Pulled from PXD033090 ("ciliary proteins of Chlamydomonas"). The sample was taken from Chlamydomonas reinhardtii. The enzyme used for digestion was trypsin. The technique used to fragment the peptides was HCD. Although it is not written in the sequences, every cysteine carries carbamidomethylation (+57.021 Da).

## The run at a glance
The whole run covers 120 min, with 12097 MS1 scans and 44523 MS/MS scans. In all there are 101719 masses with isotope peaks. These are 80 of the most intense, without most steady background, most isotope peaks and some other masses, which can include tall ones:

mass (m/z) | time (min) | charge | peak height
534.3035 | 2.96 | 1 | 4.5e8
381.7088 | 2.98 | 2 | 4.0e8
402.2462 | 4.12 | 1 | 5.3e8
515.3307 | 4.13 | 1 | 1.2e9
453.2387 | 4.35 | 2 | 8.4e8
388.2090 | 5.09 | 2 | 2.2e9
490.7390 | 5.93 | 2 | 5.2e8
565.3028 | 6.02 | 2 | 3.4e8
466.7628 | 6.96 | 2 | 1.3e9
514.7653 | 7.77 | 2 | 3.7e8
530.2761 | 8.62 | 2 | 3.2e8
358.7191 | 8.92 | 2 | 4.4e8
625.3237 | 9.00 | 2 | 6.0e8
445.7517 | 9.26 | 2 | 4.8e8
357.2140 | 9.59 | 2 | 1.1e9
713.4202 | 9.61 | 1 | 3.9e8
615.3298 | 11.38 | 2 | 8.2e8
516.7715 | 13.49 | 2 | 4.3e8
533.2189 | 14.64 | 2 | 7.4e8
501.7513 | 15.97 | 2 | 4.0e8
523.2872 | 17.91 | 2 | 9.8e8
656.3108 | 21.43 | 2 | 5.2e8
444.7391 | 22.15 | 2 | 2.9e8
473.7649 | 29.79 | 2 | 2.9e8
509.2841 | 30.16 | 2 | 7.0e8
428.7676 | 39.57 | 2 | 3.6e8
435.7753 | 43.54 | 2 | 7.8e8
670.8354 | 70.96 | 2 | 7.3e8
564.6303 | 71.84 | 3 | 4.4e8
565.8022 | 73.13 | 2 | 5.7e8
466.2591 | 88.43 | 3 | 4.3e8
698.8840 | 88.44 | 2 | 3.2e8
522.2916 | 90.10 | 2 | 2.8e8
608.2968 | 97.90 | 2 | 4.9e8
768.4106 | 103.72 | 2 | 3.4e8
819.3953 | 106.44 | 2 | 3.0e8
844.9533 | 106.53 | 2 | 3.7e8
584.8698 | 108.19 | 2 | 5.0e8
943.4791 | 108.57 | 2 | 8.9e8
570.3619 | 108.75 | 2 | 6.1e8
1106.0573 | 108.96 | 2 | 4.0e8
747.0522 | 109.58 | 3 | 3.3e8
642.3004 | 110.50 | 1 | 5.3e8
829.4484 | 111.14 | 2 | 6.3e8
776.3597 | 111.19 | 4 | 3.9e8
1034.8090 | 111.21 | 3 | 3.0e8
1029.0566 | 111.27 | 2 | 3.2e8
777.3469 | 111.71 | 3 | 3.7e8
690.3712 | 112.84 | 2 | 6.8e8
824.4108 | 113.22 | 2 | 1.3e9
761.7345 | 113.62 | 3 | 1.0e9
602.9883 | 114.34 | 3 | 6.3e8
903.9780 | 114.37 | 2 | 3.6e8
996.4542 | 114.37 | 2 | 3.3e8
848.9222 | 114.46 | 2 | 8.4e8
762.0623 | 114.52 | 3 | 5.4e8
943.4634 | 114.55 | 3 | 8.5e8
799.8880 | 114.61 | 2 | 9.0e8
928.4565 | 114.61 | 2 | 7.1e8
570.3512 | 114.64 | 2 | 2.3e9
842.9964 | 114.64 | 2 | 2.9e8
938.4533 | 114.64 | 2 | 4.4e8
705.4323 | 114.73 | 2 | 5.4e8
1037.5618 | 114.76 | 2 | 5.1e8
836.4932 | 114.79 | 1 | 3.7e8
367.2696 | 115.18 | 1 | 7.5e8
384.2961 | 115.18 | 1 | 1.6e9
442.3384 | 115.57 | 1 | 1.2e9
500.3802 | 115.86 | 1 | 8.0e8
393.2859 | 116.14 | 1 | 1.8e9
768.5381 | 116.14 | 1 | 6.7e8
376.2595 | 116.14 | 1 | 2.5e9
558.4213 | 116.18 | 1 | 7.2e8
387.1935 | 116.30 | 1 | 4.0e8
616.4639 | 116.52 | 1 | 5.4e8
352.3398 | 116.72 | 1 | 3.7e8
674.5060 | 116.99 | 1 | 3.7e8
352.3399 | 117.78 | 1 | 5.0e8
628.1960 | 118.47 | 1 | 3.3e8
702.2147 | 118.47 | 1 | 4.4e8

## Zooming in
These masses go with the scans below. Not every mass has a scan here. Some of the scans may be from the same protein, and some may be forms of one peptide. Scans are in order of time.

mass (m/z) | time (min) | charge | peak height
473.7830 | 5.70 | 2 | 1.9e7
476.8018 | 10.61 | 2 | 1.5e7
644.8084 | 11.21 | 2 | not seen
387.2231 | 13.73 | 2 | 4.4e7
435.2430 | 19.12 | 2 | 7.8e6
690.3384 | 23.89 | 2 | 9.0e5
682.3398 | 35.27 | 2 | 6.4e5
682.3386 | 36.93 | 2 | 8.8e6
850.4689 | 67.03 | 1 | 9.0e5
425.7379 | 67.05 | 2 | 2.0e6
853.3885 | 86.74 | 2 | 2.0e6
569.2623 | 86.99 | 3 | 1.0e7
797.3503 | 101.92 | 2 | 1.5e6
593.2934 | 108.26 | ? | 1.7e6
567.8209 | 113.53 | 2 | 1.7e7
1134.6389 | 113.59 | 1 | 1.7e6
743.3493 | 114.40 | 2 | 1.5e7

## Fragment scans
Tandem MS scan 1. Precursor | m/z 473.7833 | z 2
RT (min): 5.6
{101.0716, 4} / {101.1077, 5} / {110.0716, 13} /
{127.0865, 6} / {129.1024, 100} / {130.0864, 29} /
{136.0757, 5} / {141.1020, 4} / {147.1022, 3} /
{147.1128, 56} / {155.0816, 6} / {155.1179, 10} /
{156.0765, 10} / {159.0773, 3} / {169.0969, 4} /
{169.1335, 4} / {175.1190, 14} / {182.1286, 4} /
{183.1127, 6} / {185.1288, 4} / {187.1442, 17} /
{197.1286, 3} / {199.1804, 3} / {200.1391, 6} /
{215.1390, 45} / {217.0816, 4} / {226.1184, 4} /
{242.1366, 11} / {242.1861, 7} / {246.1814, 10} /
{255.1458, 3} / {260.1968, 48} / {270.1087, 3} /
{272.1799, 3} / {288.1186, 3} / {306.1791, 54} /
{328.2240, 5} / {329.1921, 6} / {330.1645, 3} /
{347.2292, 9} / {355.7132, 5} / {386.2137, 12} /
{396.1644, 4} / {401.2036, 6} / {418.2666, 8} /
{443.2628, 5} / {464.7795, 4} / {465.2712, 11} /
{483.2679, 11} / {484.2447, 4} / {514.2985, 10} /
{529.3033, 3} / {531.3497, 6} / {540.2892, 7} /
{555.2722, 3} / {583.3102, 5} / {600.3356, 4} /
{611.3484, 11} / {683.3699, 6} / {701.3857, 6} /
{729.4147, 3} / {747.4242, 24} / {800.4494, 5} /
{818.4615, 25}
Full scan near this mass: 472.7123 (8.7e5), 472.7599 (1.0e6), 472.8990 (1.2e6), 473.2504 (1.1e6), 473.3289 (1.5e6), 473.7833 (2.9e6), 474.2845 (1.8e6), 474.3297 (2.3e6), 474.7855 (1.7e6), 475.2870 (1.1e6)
Likeliest peptide: KASEIATVK 99%
From: Dynein gamma chain, flagellar outer arm (ODA2, Q39575)
Peaks accounted for:
y1-H2O 129.1024
y1 147.1128
y1-NH3 130.0864
y8 818.4615
y7 747.4242
prec-NH3²⁺ 465.2712
y2 246.1814
y3 347.2292
y4 418.2666
b2 200.1391
y5 531.3497
b2-NH3 183.1127
b7 701.3857
ASEI internal 401.2036
b7-H2O 683.3699
a1 101.1077
b6-NH3 583.3102
b8 800.4494
prec-H2O²⁺ 464.7795
b6 600.3356
b2-H2O 182.1286
ASE internal 288.1186
SEI internal 330.1645
b5 529.3033
ASE-H2O internal 270.1087
y7-H2O 729.4147

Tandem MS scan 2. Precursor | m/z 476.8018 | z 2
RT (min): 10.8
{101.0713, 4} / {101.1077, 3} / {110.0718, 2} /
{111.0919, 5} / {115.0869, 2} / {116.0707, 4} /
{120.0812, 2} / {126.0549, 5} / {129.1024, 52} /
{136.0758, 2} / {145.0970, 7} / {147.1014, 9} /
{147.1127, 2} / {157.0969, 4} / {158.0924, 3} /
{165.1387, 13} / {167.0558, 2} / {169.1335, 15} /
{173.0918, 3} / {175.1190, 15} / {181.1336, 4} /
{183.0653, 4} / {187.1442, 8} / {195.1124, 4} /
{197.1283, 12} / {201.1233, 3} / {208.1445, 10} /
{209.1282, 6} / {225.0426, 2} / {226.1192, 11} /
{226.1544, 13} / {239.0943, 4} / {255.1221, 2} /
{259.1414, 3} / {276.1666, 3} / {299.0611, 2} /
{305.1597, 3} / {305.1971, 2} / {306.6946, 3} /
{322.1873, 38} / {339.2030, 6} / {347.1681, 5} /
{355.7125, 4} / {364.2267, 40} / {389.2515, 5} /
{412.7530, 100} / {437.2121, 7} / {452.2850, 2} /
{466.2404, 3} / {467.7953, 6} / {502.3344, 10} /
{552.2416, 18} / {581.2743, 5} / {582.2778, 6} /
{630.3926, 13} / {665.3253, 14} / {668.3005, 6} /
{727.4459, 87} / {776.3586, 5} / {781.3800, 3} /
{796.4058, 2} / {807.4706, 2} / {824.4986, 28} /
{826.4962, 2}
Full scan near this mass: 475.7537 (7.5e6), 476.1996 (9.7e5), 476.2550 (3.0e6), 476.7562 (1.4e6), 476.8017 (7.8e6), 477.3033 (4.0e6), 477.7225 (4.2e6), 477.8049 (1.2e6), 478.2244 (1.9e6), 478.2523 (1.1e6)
Likeliest peptide: KPPQIITR 99%
From: Dynein gamma chain, flagellar outer arm (ODA2, Q39575)
Peaks accounted for:
y7²⁺ 412.7530
y6 727.4459
y6²⁺ 364.2267
y7 824.4986
y1 175.1190
b2 226.1544
y5 630.3926
PQ internal 226.1192
y4 502.3344
b2-H2O 208.1445
PQI internal 339.2030
prec-H2O²⁺ 467.7953
b2-NH3 209.1282
y3 389.2515
y6-NH3²⁺ 355.7125
PP internal 195.1124
Q immonium 101.0713
y2 276.1666
a1 101.1077
y5-H2O²⁺ 306.6946
y1-NH3 158.0924
y2-NH3 259.1414
PQII internal 452.2850
y7-NH3 807.4706
b3-H2O 305.1971

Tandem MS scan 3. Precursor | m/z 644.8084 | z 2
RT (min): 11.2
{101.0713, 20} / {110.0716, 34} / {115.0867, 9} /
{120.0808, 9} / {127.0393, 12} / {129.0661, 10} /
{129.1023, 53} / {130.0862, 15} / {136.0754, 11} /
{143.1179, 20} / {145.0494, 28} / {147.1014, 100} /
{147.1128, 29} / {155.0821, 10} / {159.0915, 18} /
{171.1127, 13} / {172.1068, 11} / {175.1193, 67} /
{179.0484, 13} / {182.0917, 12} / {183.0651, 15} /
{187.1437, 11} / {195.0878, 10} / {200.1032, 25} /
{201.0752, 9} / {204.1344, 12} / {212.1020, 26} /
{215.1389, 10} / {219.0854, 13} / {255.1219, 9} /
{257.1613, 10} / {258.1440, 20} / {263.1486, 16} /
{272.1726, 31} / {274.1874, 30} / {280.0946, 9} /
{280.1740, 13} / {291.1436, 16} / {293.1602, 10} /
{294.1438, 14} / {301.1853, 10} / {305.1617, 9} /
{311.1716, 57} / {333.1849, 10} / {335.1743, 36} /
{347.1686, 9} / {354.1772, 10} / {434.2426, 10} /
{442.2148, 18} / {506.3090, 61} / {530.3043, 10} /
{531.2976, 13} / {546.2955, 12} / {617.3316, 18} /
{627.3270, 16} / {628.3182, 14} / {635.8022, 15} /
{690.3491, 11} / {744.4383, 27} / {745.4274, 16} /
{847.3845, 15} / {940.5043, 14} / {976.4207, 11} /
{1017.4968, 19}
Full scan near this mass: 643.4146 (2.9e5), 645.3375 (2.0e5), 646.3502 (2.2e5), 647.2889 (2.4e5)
Likeliest peptide: QALEDDAAATQR 99%
From: Dynein gamma chain, flagellar outer arm (ODA2, Q39575)
Peaks accounted for:
y1 175.1193
b2 200.1032
a1 101.0713
y6 617.3316
prec-H2O²⁺ 635.8022
y8 847.3845
b2-H2O 182.0917
y5 546.2955
y9 976.4207
a2 172.1068

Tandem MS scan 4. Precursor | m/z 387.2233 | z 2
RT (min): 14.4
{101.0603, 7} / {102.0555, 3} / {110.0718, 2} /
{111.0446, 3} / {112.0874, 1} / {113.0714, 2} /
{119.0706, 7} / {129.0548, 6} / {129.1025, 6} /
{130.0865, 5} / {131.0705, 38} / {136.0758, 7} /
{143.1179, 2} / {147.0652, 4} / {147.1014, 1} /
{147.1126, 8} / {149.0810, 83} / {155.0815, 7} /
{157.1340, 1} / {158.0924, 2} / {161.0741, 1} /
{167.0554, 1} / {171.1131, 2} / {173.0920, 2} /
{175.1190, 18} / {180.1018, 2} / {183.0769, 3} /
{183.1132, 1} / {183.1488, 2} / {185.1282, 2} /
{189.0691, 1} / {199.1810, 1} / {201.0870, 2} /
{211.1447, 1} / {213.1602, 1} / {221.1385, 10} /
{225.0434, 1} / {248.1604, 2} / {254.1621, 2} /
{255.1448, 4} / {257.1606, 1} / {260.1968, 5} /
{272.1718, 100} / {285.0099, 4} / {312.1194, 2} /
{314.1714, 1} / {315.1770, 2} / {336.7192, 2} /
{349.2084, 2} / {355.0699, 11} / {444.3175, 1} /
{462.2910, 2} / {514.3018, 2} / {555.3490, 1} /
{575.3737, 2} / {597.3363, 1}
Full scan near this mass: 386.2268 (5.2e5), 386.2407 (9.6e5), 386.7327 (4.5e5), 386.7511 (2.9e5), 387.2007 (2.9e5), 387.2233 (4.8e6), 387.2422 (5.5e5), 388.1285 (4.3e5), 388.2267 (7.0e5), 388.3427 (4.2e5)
Likeliest peptide: EAEALLK 50%; or EAEAIIK 30%; or something else 20%
The sequence fits with Ile and with Leu.
From: Dynein gamma chain, flagellar outer arm (ODA2, Q39575), if the peptide is right
Peaks accounted for (first sequence):
y1 147.1126
y1-H2O 129.1025
y2 260.1968
y1-NH3 130.0865
b2-H2O 183.0769
a1 102.0555
b3-H2O 312.1194
a2 173.0920
b2 201.0870
y5-H2O 555.3490
y4 444.3175

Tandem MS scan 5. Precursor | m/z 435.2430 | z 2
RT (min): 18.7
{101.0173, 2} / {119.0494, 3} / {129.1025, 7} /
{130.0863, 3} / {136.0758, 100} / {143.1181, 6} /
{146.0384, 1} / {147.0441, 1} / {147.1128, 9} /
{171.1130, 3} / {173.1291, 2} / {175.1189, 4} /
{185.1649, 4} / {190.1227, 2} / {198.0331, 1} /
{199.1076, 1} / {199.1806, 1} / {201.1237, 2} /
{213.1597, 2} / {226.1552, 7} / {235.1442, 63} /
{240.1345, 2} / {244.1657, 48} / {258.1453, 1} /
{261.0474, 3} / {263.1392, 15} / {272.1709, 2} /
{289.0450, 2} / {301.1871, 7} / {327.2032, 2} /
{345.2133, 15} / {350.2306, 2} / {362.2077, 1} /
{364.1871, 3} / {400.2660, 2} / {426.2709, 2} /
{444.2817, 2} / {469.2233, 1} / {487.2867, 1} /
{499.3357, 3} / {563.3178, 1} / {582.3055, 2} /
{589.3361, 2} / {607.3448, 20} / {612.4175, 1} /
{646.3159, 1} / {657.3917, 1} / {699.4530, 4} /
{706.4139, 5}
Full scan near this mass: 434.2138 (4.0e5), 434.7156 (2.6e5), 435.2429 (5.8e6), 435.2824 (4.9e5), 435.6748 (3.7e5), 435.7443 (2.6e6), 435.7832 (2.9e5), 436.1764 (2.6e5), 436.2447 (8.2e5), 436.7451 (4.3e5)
Likeliest peptide: YVYVTPK 99%
From: Dynein gamma chain, flagellar outer arm (ODA2, Q39575)
Peaks accounted for:
Y immonium 136.0758
a2 235.1442
y2 244.1657
y5 607.3448
b2 263.1392
y3 345.2133
y1 147.1128
y2-H2O 226.1552
y1-H2O 129.1025
y6 706.4139
y1-NH3 130.0863
TP-CO internal 171.1130
YVT internal 364.1871
VT internal 201.1237
y5-H2O 589.3361
y4 444.2817
y4-H2O 426.2709
VT-CO internal 173.1291
y3-H2O 327.2032
TP internal 199.1076
VYV internal 362.2077

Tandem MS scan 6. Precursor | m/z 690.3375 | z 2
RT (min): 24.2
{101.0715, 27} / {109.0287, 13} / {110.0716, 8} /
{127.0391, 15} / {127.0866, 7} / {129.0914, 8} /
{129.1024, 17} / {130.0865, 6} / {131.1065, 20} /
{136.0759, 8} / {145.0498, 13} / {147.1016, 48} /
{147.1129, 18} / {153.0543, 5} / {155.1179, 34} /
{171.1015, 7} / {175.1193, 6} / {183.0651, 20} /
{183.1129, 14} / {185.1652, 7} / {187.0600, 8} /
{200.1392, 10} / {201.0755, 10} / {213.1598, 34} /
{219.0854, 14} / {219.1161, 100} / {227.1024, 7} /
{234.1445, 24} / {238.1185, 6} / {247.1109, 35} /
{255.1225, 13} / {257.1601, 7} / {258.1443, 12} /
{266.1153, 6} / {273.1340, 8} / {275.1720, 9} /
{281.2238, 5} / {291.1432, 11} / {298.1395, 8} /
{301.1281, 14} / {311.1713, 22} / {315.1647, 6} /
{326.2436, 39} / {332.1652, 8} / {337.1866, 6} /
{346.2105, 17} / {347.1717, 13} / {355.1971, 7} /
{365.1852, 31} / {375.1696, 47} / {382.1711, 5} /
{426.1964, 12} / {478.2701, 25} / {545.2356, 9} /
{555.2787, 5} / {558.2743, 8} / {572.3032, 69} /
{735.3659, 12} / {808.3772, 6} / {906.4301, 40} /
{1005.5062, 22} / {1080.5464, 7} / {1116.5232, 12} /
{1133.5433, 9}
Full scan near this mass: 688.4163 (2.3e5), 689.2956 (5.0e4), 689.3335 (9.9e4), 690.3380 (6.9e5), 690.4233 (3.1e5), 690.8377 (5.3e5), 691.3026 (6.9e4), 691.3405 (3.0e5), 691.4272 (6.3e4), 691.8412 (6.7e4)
Likeliest peptide: M(+15.99)VQVGNYPEAQK 99%
From: Dynein gamma chain, flagellar outer arm (ODA2, Q39575)
Peaks accounted for:
a2 219.1161
y5 572.3032
b3 375.1696
y8 906.4301
b2 247.1109
Q immonium 101.0715
b3-CH4SO 311.1713
y9 1005.5062
y1 147.1129
y1-H2O 129.1024
y3 346.2105
b2-CH4SO 183.1129
a3 347.1717
y6 735.3659
PEAQ internal 426.1964
y10-NH3 1116.5232
y2-NH3 258.1443
y2 275.1720
y10-H2O²⁺ 558.2743
PEA internal 298.1395
Y immonium 136.0759
PE internal 227.1024
y2-H2O 257.1601
y1-NH3 130.0865
y5-NH3 555.2787

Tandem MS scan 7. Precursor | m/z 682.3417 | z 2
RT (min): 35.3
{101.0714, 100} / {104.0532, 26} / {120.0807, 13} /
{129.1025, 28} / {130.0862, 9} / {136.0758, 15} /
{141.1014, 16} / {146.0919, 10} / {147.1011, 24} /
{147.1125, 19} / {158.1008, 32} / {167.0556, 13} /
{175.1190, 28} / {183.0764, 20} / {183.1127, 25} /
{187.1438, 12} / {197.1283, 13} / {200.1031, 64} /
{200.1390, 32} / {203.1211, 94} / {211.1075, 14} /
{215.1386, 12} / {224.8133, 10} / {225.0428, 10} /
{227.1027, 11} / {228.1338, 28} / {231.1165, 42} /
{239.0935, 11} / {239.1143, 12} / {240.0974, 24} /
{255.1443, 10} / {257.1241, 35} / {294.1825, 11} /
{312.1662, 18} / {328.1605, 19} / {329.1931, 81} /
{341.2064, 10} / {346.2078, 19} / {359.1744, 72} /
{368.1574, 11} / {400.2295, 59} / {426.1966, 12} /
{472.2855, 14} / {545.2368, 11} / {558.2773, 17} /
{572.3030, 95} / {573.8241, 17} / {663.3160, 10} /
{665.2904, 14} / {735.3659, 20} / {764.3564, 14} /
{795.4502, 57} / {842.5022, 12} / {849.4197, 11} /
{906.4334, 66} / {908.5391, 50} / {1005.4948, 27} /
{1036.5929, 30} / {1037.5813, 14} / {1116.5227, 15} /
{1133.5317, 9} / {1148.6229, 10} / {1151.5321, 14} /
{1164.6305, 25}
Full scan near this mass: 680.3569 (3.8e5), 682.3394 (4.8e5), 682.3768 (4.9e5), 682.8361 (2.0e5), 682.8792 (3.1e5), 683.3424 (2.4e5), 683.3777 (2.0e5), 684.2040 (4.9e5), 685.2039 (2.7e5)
Relative to scan 6, the neutral mass is about 15.99 Da lighter. The peaks in common include scan 6's y1, y3, y5, y6, y8 and y9. Moved by the same mass: scan 6's b2 to 231.1165, b3 to 359.1744.
Likeliest peptide: MVQVGNYPEAQK 99%
From: Dynein gamma chain, flagellar outer arm (ODA2, Q39575)
Peaks accounted for:
Q immonium 101.0714
y5 572.3030
a2 203.1211
b3 359.1744
y8 906.4334
b2 231.1165
y1-H2O 129.1025
y9 1005.4948
M immonium 104.0532
y6 735.3659
y3 346.2078
y1 147.1125
y10-H2O²⁺ 558.2773
y10-NH3 1116.5227
Y immonium 136.0758
PEAQ internal 426.1966
y1-NH3 130.0862
Probably mixed in: AQQQLNPALAPGR, charge 2, m/z 682.38; its peaks: y1 175.1190, b2 200.1031, b3 328.1605, y3 329.1931, y4 400.2295, y8 795.4502, y10 1036.5929

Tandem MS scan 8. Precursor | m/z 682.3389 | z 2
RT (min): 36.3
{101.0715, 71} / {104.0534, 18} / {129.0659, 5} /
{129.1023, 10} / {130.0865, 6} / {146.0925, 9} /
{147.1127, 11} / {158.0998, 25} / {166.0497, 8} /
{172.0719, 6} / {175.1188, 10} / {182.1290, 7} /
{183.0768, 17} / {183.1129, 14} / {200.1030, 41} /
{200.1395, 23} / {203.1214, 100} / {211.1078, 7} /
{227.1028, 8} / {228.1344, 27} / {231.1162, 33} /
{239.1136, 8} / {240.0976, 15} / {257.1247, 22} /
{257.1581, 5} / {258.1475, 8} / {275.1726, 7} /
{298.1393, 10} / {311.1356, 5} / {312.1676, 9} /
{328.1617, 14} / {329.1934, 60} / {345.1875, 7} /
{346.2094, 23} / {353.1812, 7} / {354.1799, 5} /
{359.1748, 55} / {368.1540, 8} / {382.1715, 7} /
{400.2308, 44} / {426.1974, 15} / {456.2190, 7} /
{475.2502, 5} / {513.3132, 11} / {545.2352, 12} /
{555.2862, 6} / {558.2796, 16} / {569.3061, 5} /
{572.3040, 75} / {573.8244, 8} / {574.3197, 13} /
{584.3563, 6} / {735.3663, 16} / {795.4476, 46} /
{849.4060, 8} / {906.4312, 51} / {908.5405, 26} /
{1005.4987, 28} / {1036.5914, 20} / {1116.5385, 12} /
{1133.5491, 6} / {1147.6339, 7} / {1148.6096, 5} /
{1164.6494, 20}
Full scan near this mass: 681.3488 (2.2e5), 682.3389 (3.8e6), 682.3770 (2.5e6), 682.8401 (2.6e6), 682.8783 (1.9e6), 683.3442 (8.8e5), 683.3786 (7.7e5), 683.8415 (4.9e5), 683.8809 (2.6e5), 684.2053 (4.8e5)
The same precursor as scan 7. Recurring here: that scan's b2, b3, y1, y3, y5, y6, y8 and y9.
Likeliest peptide: MVQVGNYPEAQK 99%
From: Dynein gamma chain, flagellar outer arm (ODA2, Q39575)
Peaks accounted for:
a2 203.1214
y5 572.3040
Q immonium 101.0715
b3 359.1748
y8 906.4312
b2 231.1162
y9 1005.4987
VQ internal 228.1344
VQ-CO internal 200.1395
y3 346.2094
M immonium 104.0534
y10-H2O²⁺ 558.2796
y6 735.3663
PEAQ internal 426.1974
y10-NH3 1116.5385
y1 147.1127
y1-H2O 129.1023
PEA internal 298.1393
PE internal 227.1028
y7 849.4060
y2-NH3 258.1475
y2 275.1726
y1-NH3 130.0865
y10 1133.5491
GN internal 172.0719
y2-H2O 257.1581
y4 475.2502
Probably mixed in: AQQQLNPALAPGR, charge 2, m/z 682.38; its peaks: y1 175.1188, b2 200.1030, b3 328.1617, y3 329.1934, y4 400.2308, b4 456.2190, y5 513.3132, b5 569.3061, y8 795.4476, y10 1036.5914, y11 1164.6494

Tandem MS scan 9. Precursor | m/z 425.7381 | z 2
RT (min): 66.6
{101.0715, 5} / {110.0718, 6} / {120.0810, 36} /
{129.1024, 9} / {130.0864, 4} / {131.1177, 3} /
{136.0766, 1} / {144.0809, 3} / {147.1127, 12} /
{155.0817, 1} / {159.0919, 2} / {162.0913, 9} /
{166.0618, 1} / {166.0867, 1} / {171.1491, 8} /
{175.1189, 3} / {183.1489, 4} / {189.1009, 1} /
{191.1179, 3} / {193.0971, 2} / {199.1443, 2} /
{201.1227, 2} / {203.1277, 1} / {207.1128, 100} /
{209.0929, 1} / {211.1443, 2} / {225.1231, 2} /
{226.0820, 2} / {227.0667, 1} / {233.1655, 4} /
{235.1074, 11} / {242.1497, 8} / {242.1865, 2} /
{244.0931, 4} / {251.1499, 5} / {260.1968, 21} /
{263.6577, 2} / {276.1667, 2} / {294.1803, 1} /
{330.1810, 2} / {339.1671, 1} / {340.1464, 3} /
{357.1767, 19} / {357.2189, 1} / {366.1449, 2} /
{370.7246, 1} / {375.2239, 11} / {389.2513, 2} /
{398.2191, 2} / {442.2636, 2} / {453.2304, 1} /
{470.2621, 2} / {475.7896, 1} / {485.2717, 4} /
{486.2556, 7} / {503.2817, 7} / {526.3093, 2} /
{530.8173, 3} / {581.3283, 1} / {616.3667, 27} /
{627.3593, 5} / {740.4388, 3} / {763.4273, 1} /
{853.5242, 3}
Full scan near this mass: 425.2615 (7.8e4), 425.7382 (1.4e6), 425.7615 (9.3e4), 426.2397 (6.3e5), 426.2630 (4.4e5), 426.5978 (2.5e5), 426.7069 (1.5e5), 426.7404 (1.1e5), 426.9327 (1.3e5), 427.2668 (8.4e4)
Likeliest peptide: SFLQDLK 99%
From: Dynein gamma chain, flagellar outer arm (ODA2, Q39575)
Peaks accounted for:
a2 207.1128
F immonium 120.0810
y5 616.3667
y2 260.1968
LQD internal 357.1767
y1 147.1127
b2 235.1074
y3 375.2239
y1-H2O 129.1024
LQ internal 242.1497
y4 503.2817
y4-NH3 486.2556
Q immonium 101.0715
QD internal 244.0931
y4-H2O 485.2717
y1-NH3 130.0864
y2-H2O 242.1865
LQDL internal 470.2621
b3-H2O 330.1810
y6 763.4273

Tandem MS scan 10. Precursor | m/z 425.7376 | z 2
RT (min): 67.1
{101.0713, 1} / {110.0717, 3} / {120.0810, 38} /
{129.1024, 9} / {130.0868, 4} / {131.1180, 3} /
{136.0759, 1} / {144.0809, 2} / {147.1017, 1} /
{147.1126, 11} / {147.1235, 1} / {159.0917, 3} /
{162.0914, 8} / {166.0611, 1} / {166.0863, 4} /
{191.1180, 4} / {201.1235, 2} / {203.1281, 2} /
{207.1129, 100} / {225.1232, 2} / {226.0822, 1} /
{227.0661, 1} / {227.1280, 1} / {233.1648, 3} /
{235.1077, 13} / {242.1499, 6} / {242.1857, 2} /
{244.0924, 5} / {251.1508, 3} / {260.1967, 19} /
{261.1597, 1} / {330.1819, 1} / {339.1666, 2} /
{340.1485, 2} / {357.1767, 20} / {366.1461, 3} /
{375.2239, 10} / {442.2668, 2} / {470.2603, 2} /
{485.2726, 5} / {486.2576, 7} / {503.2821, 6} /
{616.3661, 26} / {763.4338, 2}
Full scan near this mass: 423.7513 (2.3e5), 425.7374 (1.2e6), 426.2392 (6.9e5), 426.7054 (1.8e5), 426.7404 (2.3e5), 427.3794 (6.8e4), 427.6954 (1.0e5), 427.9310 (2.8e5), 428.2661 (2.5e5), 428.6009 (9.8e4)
The same precursor as scan 9. Recurring here: scan 9's b2, y1, y2, y3, y4, y5 and y6.
Likeliest peptide: SFLQDLK 99%
From: Dynein gamma chain, flagellar outer arm (ODA2, Q39575)
Peaks accounted for:
a2 207.1129
F immonium 120.0810
y5 616.3661
LQD internal 357.1767
y2 260.1967
b2 235.1077
y1 147.1126
y3 375.2239
y1-H2O 129.1024
y4-NH3 486.2576
y4 503.2821
LQ internal 242.1499
QD internal 244.0924
y4-H2O 485.2726
y1-NH3 130.0868
FL-CO internal 233.1648
y2-H2O 242.1857
LQDL internal 470.2603
y6 763.4338
FL internal 261.1597
b3-H2O 330.1819
Q immonium 101.0713

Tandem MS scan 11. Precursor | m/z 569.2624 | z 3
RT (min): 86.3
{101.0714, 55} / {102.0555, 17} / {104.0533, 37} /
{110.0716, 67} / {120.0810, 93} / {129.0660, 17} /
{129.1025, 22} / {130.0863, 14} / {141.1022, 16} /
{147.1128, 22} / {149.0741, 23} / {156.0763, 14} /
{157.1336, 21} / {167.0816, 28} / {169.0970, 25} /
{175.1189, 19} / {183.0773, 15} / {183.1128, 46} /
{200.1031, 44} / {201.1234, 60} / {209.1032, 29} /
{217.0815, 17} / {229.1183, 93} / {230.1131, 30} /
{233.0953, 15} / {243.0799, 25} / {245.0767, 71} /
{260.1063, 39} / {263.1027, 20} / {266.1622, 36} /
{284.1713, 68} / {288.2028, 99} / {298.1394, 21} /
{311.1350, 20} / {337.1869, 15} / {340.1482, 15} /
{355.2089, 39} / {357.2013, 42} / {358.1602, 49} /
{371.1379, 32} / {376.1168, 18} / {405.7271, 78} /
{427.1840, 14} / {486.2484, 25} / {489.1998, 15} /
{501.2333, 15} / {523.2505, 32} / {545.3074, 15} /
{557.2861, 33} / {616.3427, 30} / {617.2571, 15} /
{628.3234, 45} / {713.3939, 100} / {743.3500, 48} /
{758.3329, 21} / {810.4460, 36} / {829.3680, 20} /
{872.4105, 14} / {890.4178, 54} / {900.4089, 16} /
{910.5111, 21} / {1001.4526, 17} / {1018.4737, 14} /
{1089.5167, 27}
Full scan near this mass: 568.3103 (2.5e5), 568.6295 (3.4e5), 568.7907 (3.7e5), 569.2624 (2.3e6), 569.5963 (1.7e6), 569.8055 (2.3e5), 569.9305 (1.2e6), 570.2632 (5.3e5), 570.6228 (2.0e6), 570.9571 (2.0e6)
Likeliest peptide: LDEMQAQFDAAMAHK 99%
From: Dynein gamma chain, flagellar outer arm (ODA2, Q39575)
Peaks accounted for:
b2 229.1183
F immonium 120.0810
DE internal 245.0767
y2 284.1713
H immonium 110.0716
a2 201.1234
Q immonium 101.0714
y8 890.4178
b3 358.1602
y7 743.3500
y6 628.3234
QA internal 200.1031
y3 355.2089
MQ internal 260.1063
M immonium 104.0533
y2-H2O 266.1622
y5 557.2861
AH internal 209.1032
y10 1089.5167
y4 486.2484
y1-H2O 129.1025
y1 147.1128
FD internal 263.1027
DEM internal 376.1168
DE-CO internal 217.0815
y9-NH3 1001.4526
E immonium 102.0555
b4 489.1998
b5 617.2571
y9-NH3²⁺ 501.2333
b3-H2O 340.1482
y1-NH3 130.0863
y9 1018.4737
y8-H2O 872.4105

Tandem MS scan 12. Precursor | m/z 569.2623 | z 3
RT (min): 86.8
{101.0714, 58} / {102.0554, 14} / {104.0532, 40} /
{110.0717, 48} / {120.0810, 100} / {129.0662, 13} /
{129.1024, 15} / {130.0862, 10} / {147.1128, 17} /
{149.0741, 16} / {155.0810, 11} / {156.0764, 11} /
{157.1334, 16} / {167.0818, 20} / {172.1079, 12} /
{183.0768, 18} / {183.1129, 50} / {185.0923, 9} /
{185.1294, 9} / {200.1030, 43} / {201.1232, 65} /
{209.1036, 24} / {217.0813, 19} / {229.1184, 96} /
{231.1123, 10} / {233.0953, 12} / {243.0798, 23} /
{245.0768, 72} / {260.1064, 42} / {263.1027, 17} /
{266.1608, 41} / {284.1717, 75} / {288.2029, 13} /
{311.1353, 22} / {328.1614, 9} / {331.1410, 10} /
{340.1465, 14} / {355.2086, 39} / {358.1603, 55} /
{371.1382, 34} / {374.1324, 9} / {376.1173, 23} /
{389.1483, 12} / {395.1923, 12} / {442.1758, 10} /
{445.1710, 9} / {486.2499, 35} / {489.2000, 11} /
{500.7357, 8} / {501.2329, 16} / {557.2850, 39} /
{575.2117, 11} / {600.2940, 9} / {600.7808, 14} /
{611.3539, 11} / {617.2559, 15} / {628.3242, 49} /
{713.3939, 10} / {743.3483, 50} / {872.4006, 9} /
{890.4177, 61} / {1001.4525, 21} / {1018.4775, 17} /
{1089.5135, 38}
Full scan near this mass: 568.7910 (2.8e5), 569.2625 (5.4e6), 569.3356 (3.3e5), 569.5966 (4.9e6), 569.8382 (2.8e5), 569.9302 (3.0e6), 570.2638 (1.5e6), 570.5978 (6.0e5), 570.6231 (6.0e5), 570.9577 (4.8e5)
The same precursor as scan 11. Shared peaks include that scan's y3, y4, y5, y6, y7, y8, y9 and y10.
Likeliest peptide: LDEMQAQFDAAMAHK 99%
From: Dynein gamma chain, flagellar outer arm (ODA2, Q39575)
Peaks accounted for:
F immonium 120.0810
b2 229.1184
y2 284.1717
DE internal 245.0768
a2 201.1232
y8 890.4177
Q immonium 101.0714
b3 358.1603
y7 743.3483
y6 628.3242
H immonium 110.0717
QA internal 200.1030
MQ internal 260.1064
y2-H2O 266.1608
M immonium 104.0532
y5 557.2850
y3 355.2086
y10 1089.5135
y4 486.2499
EMQ-H2O internal 371.1382
AH internal 209.1036
DEM internal 376.1173
y9-NH3 1001.4525
DE-CO internal 217.0813
y9 1018.4775
FD internal 263.1027
y1 147.1128
y9-NH3²⁺ 501.2329
y1-H2O 129.1024
b5 617.2559
y11-NH3²⁺ 600.7808
E immonium 102.0554
b3-H2O 340.1465
EMQ internal 389.1483
QA-CO internal 172.1079
b4 489.2000
MQA internal 331.1410
y1-NH3 130.0862
y8-H2O 872.4006
QAQ internal 328.1614
y9-H2O²⁺ 500.7357

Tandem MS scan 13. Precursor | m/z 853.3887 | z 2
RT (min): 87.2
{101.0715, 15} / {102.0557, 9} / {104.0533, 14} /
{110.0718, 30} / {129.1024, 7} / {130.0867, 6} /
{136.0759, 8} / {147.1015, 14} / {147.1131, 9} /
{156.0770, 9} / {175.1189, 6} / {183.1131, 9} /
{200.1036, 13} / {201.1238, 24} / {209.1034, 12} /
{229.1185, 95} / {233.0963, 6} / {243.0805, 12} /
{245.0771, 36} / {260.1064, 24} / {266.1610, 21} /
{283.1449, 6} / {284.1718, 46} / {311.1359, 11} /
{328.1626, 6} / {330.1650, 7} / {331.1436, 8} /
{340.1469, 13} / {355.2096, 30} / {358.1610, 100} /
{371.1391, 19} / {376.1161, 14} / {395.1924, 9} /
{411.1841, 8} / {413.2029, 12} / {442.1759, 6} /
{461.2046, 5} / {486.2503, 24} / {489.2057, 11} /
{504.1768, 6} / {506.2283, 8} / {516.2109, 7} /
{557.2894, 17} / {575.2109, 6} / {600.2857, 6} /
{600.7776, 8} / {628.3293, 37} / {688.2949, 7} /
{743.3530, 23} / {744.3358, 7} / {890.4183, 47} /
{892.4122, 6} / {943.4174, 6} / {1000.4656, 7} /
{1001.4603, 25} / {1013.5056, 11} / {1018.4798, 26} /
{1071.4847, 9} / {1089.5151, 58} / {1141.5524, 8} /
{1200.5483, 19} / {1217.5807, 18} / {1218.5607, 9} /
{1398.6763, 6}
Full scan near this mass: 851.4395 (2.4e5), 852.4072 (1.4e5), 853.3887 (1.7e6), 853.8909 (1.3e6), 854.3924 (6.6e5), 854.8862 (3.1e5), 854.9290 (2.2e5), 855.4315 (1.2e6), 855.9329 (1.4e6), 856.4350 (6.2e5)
Same neutral mass as scan 12, at another charge and at about the same time. Recurring here: that scan's y3, y4, y5, y6, y7, y8, y9 and y10.
Likeliest peptide: LDEMQAQFDAAMAHK 99%
From: Dynein gamma chain, flagellar outer arm (ODA2, Q39575)
Peaks accounted for:
b3 358.1610
b2 229.1185
y10 1089.5151
y8 890.4183
y2 284.1718
y6 628.3293
DE internal 245.0771
y3 355.2096
H immonium 110.0718
y9 1018.4798
y9-NH3 1001.4603
y4 486.2503
MQ internal 260.1064
a2 201.1238
y7 743.3530
y2-H2O 266.1610
y11-NH3 1200.5483
y11 1217.5807
y5 557.2894
Q immonium 101.0715
DEM internal 376.1161
M immonium 104.0533
b3-H2O 340.1469
QA internal 200.1036
AH internal 209.1034
b4 489.2057
y1 147.1131
E immonium 102.0557
AMAH internal 411.1841
y11-NH3²⁺ 600.7776
MQA internal 331.1436
y1-H2O 129.1024
a3 330.1650
b6 688.2949
y9-H2O 1000.4656
y11-H2O²⁺ 600.2857
DEMQ internal 504.1768
QAQ internal 328.1626
y1-NH3 130.0867
a4 461.2046

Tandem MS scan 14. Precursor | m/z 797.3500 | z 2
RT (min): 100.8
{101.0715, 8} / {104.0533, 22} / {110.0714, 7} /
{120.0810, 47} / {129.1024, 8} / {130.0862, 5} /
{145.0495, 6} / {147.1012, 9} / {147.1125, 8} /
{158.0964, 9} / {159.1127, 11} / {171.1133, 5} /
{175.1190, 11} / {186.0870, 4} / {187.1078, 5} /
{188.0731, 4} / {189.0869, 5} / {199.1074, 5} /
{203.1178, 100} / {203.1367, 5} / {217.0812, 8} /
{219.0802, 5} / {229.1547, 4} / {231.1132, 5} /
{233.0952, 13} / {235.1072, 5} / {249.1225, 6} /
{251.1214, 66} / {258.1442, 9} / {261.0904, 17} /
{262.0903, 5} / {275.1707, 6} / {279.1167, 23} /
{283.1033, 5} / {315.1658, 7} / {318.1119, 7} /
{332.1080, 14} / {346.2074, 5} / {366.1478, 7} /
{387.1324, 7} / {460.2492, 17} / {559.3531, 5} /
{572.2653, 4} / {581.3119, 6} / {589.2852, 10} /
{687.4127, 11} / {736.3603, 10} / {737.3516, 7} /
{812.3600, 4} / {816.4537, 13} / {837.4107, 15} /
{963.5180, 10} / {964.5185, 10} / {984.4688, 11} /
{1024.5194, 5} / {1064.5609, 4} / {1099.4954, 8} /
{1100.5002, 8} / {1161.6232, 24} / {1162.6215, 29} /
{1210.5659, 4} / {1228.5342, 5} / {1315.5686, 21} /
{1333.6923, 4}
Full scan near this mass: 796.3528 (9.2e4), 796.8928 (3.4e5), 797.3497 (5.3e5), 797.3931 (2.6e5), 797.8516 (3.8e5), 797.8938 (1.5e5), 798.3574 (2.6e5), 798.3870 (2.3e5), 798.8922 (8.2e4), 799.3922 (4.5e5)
Likeliest peptide: FMSEDFTFENAQK 99%
From: Dynein gamma chain, flagellar outer arm (ODA2, Q39575)
Peaks accounted for:
a2 251.1214
F immonium 120.0810
b2 279.1167
M immonium 104.0533
y11 1315.5686
y4 460.2492
y7 837.4107
SED internal 332.1080
y8 984.4688
y6 736.3603
y5 589.2852
y2-NH3 258.1442
Q immonium 101.0715
y9+i 1100.5002
y1 147.1125
y9 1099.4954
y1-H2O 129.1024
b3 366.1478
y2 275.1707
y10 1228.5342
y1-NH3 130.0862
y3 346.2074
y5-NH3 572.2653

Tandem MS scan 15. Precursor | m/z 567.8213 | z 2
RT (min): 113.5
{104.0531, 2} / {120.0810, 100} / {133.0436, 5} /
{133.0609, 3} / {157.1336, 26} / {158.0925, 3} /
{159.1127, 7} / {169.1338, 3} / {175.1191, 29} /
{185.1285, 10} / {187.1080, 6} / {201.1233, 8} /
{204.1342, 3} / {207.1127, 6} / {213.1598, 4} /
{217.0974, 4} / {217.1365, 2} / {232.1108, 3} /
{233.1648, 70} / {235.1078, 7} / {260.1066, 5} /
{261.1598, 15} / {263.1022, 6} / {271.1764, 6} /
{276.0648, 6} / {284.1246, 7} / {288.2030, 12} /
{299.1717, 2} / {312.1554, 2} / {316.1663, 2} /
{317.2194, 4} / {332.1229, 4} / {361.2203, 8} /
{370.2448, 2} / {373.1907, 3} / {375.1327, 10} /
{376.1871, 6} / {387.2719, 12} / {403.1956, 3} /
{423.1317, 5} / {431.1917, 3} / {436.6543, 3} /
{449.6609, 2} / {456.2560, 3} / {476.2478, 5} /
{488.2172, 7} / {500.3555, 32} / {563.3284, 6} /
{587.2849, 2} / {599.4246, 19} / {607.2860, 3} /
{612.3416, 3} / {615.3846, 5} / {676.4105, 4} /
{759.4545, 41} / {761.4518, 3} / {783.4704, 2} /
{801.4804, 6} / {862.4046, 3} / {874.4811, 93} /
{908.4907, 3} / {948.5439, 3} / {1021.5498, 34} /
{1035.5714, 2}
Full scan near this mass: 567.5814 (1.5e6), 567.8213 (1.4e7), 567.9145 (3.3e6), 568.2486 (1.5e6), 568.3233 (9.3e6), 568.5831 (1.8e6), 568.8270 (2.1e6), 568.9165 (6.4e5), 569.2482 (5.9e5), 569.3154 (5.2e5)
Likeliest peptide: IFDCVLVLR 99%
From: Dynein gamma chain, flagellar outer arm (ODA2, Q39575)
Peaks accounted for:
F immonium 120.0810
y7 874.4811
a2 233.1648
y6 759.4545
y8 1021.5498
y4 500.3555
y1 175.1191
y5 599.4246
b2 261.1598
y3 387.2719
y2 288.2030
DCV internal 375.1327
FD-CO internal 235.1078
DCVL internal 488.2172
FD internal 263.1022
DC internal 276.0648
b3 376.1871
y2-NH3 271.1764
FDC internal 423.1317
CV internal 260.1066
C(cam) immonium 133.0436
VL internal 213.1598
CV-CO internal 232.1108
CVL internal 373.1907
y1-NH3 158.0925
y3-NH3 370.2448

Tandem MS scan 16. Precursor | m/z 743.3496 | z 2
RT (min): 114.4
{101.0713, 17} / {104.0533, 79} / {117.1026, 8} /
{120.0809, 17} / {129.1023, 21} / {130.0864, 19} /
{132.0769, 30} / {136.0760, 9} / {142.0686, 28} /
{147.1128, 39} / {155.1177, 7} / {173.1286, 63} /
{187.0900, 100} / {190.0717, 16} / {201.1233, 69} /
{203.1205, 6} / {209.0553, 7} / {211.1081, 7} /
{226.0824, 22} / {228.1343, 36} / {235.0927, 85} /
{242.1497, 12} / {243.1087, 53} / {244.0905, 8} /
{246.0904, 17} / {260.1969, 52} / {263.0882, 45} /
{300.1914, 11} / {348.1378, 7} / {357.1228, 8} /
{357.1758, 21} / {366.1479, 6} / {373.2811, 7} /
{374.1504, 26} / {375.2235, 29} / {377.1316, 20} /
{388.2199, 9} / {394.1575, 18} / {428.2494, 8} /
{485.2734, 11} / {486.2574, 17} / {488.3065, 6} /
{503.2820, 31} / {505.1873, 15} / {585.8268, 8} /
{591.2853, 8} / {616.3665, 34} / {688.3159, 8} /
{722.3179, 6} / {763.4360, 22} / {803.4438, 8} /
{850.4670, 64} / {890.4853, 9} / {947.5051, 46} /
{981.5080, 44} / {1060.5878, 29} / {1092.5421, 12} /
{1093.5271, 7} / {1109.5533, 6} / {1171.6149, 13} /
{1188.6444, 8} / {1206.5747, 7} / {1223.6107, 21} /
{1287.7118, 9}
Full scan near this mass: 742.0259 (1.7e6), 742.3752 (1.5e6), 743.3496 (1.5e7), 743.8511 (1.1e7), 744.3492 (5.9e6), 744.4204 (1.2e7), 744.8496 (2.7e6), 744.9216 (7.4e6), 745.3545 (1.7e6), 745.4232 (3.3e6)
Against scan 9, the neutral mass is about 635.22 Da heavier. Recurring here: that scan's y1, y2, y3, y4, y5 and y6.
Likeliest peptide: MMNQMSFLQDLK 99%
From: Dynein gamma chain, flagellar outer arm (ODA2, Q39575)
Peaks accounted for:
a2 235.0927
M immonium 104.0533
y7 850.4670
NQ internal 243.1087
y2 260.1969
b2 263.0882
y8 981.5080
y1 147.1128
y5 616.3665
y4 503.2820
y3 375.2235
MNQ internal 374.1504
y6 763.4360
y1-H2O 129.1023
y10 1223.6107
LQD internal 357.1758
b3 377.1316
y1-NH3 130.0864
Q immonium 101.0713
F immonium 120.0809
y4-NH3 486.2574
MN internal 246.0904
b4 505.1873
y9-NH3 1092.5421
LQ internal 242.1497
y4-H2O 485.2734
QD internal 244.0905
MSF-H2O internal 348.1378
y10-NH3 1206.5747
MSF internal 366.1479

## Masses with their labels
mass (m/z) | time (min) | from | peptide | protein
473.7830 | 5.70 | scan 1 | KASEIATVK | ODA2
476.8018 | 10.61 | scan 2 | KPPQIITR | ODA2
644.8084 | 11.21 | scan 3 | QALEDDAAATQR | ODA2
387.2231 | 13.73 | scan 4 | EAEALLK (only a guess) | ODA2, if the peptide is right
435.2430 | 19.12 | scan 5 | YVYVTPK | ODA2
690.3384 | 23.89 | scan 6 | M(+15.99)VQVGNYPEAQK | ODA2
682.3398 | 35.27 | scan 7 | MVQVGNYPEAQK | ODA2
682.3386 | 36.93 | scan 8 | MVQVGNYPEAQK | ODA2
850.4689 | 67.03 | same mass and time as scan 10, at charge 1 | SFLQDLK | ODA2
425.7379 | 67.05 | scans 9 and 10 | SFLQDLK | ODA2
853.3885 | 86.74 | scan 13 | LDEMQAQFDAAMAHK | ODA2
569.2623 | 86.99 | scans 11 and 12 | LDEMQAQFDAAMAHK | ODA2
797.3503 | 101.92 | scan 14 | FMSEDFTFENAQK | ODA2
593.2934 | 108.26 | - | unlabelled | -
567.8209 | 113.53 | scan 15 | IFDCVLVLR | ODA2
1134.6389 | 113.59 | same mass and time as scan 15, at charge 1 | IFDCVLVLR | ODA2
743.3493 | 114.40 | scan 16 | MMNQMSFLQDLK | ODA2

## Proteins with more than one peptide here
- Scans 1, 2, 3, 5, 6, 7, 8, 9, 10, 11, 12, 13, 14, 15 and 16: 10 peptides of Dynein gamma chain, flagellar outer arm (ODA2, Q39575). These scans cover residues 3013-3019, 3111-3119, 3156-3172, 3188-3211, 3230-3242 and 3302-3328 of its 4485 residues. Scan 4 may belong here too.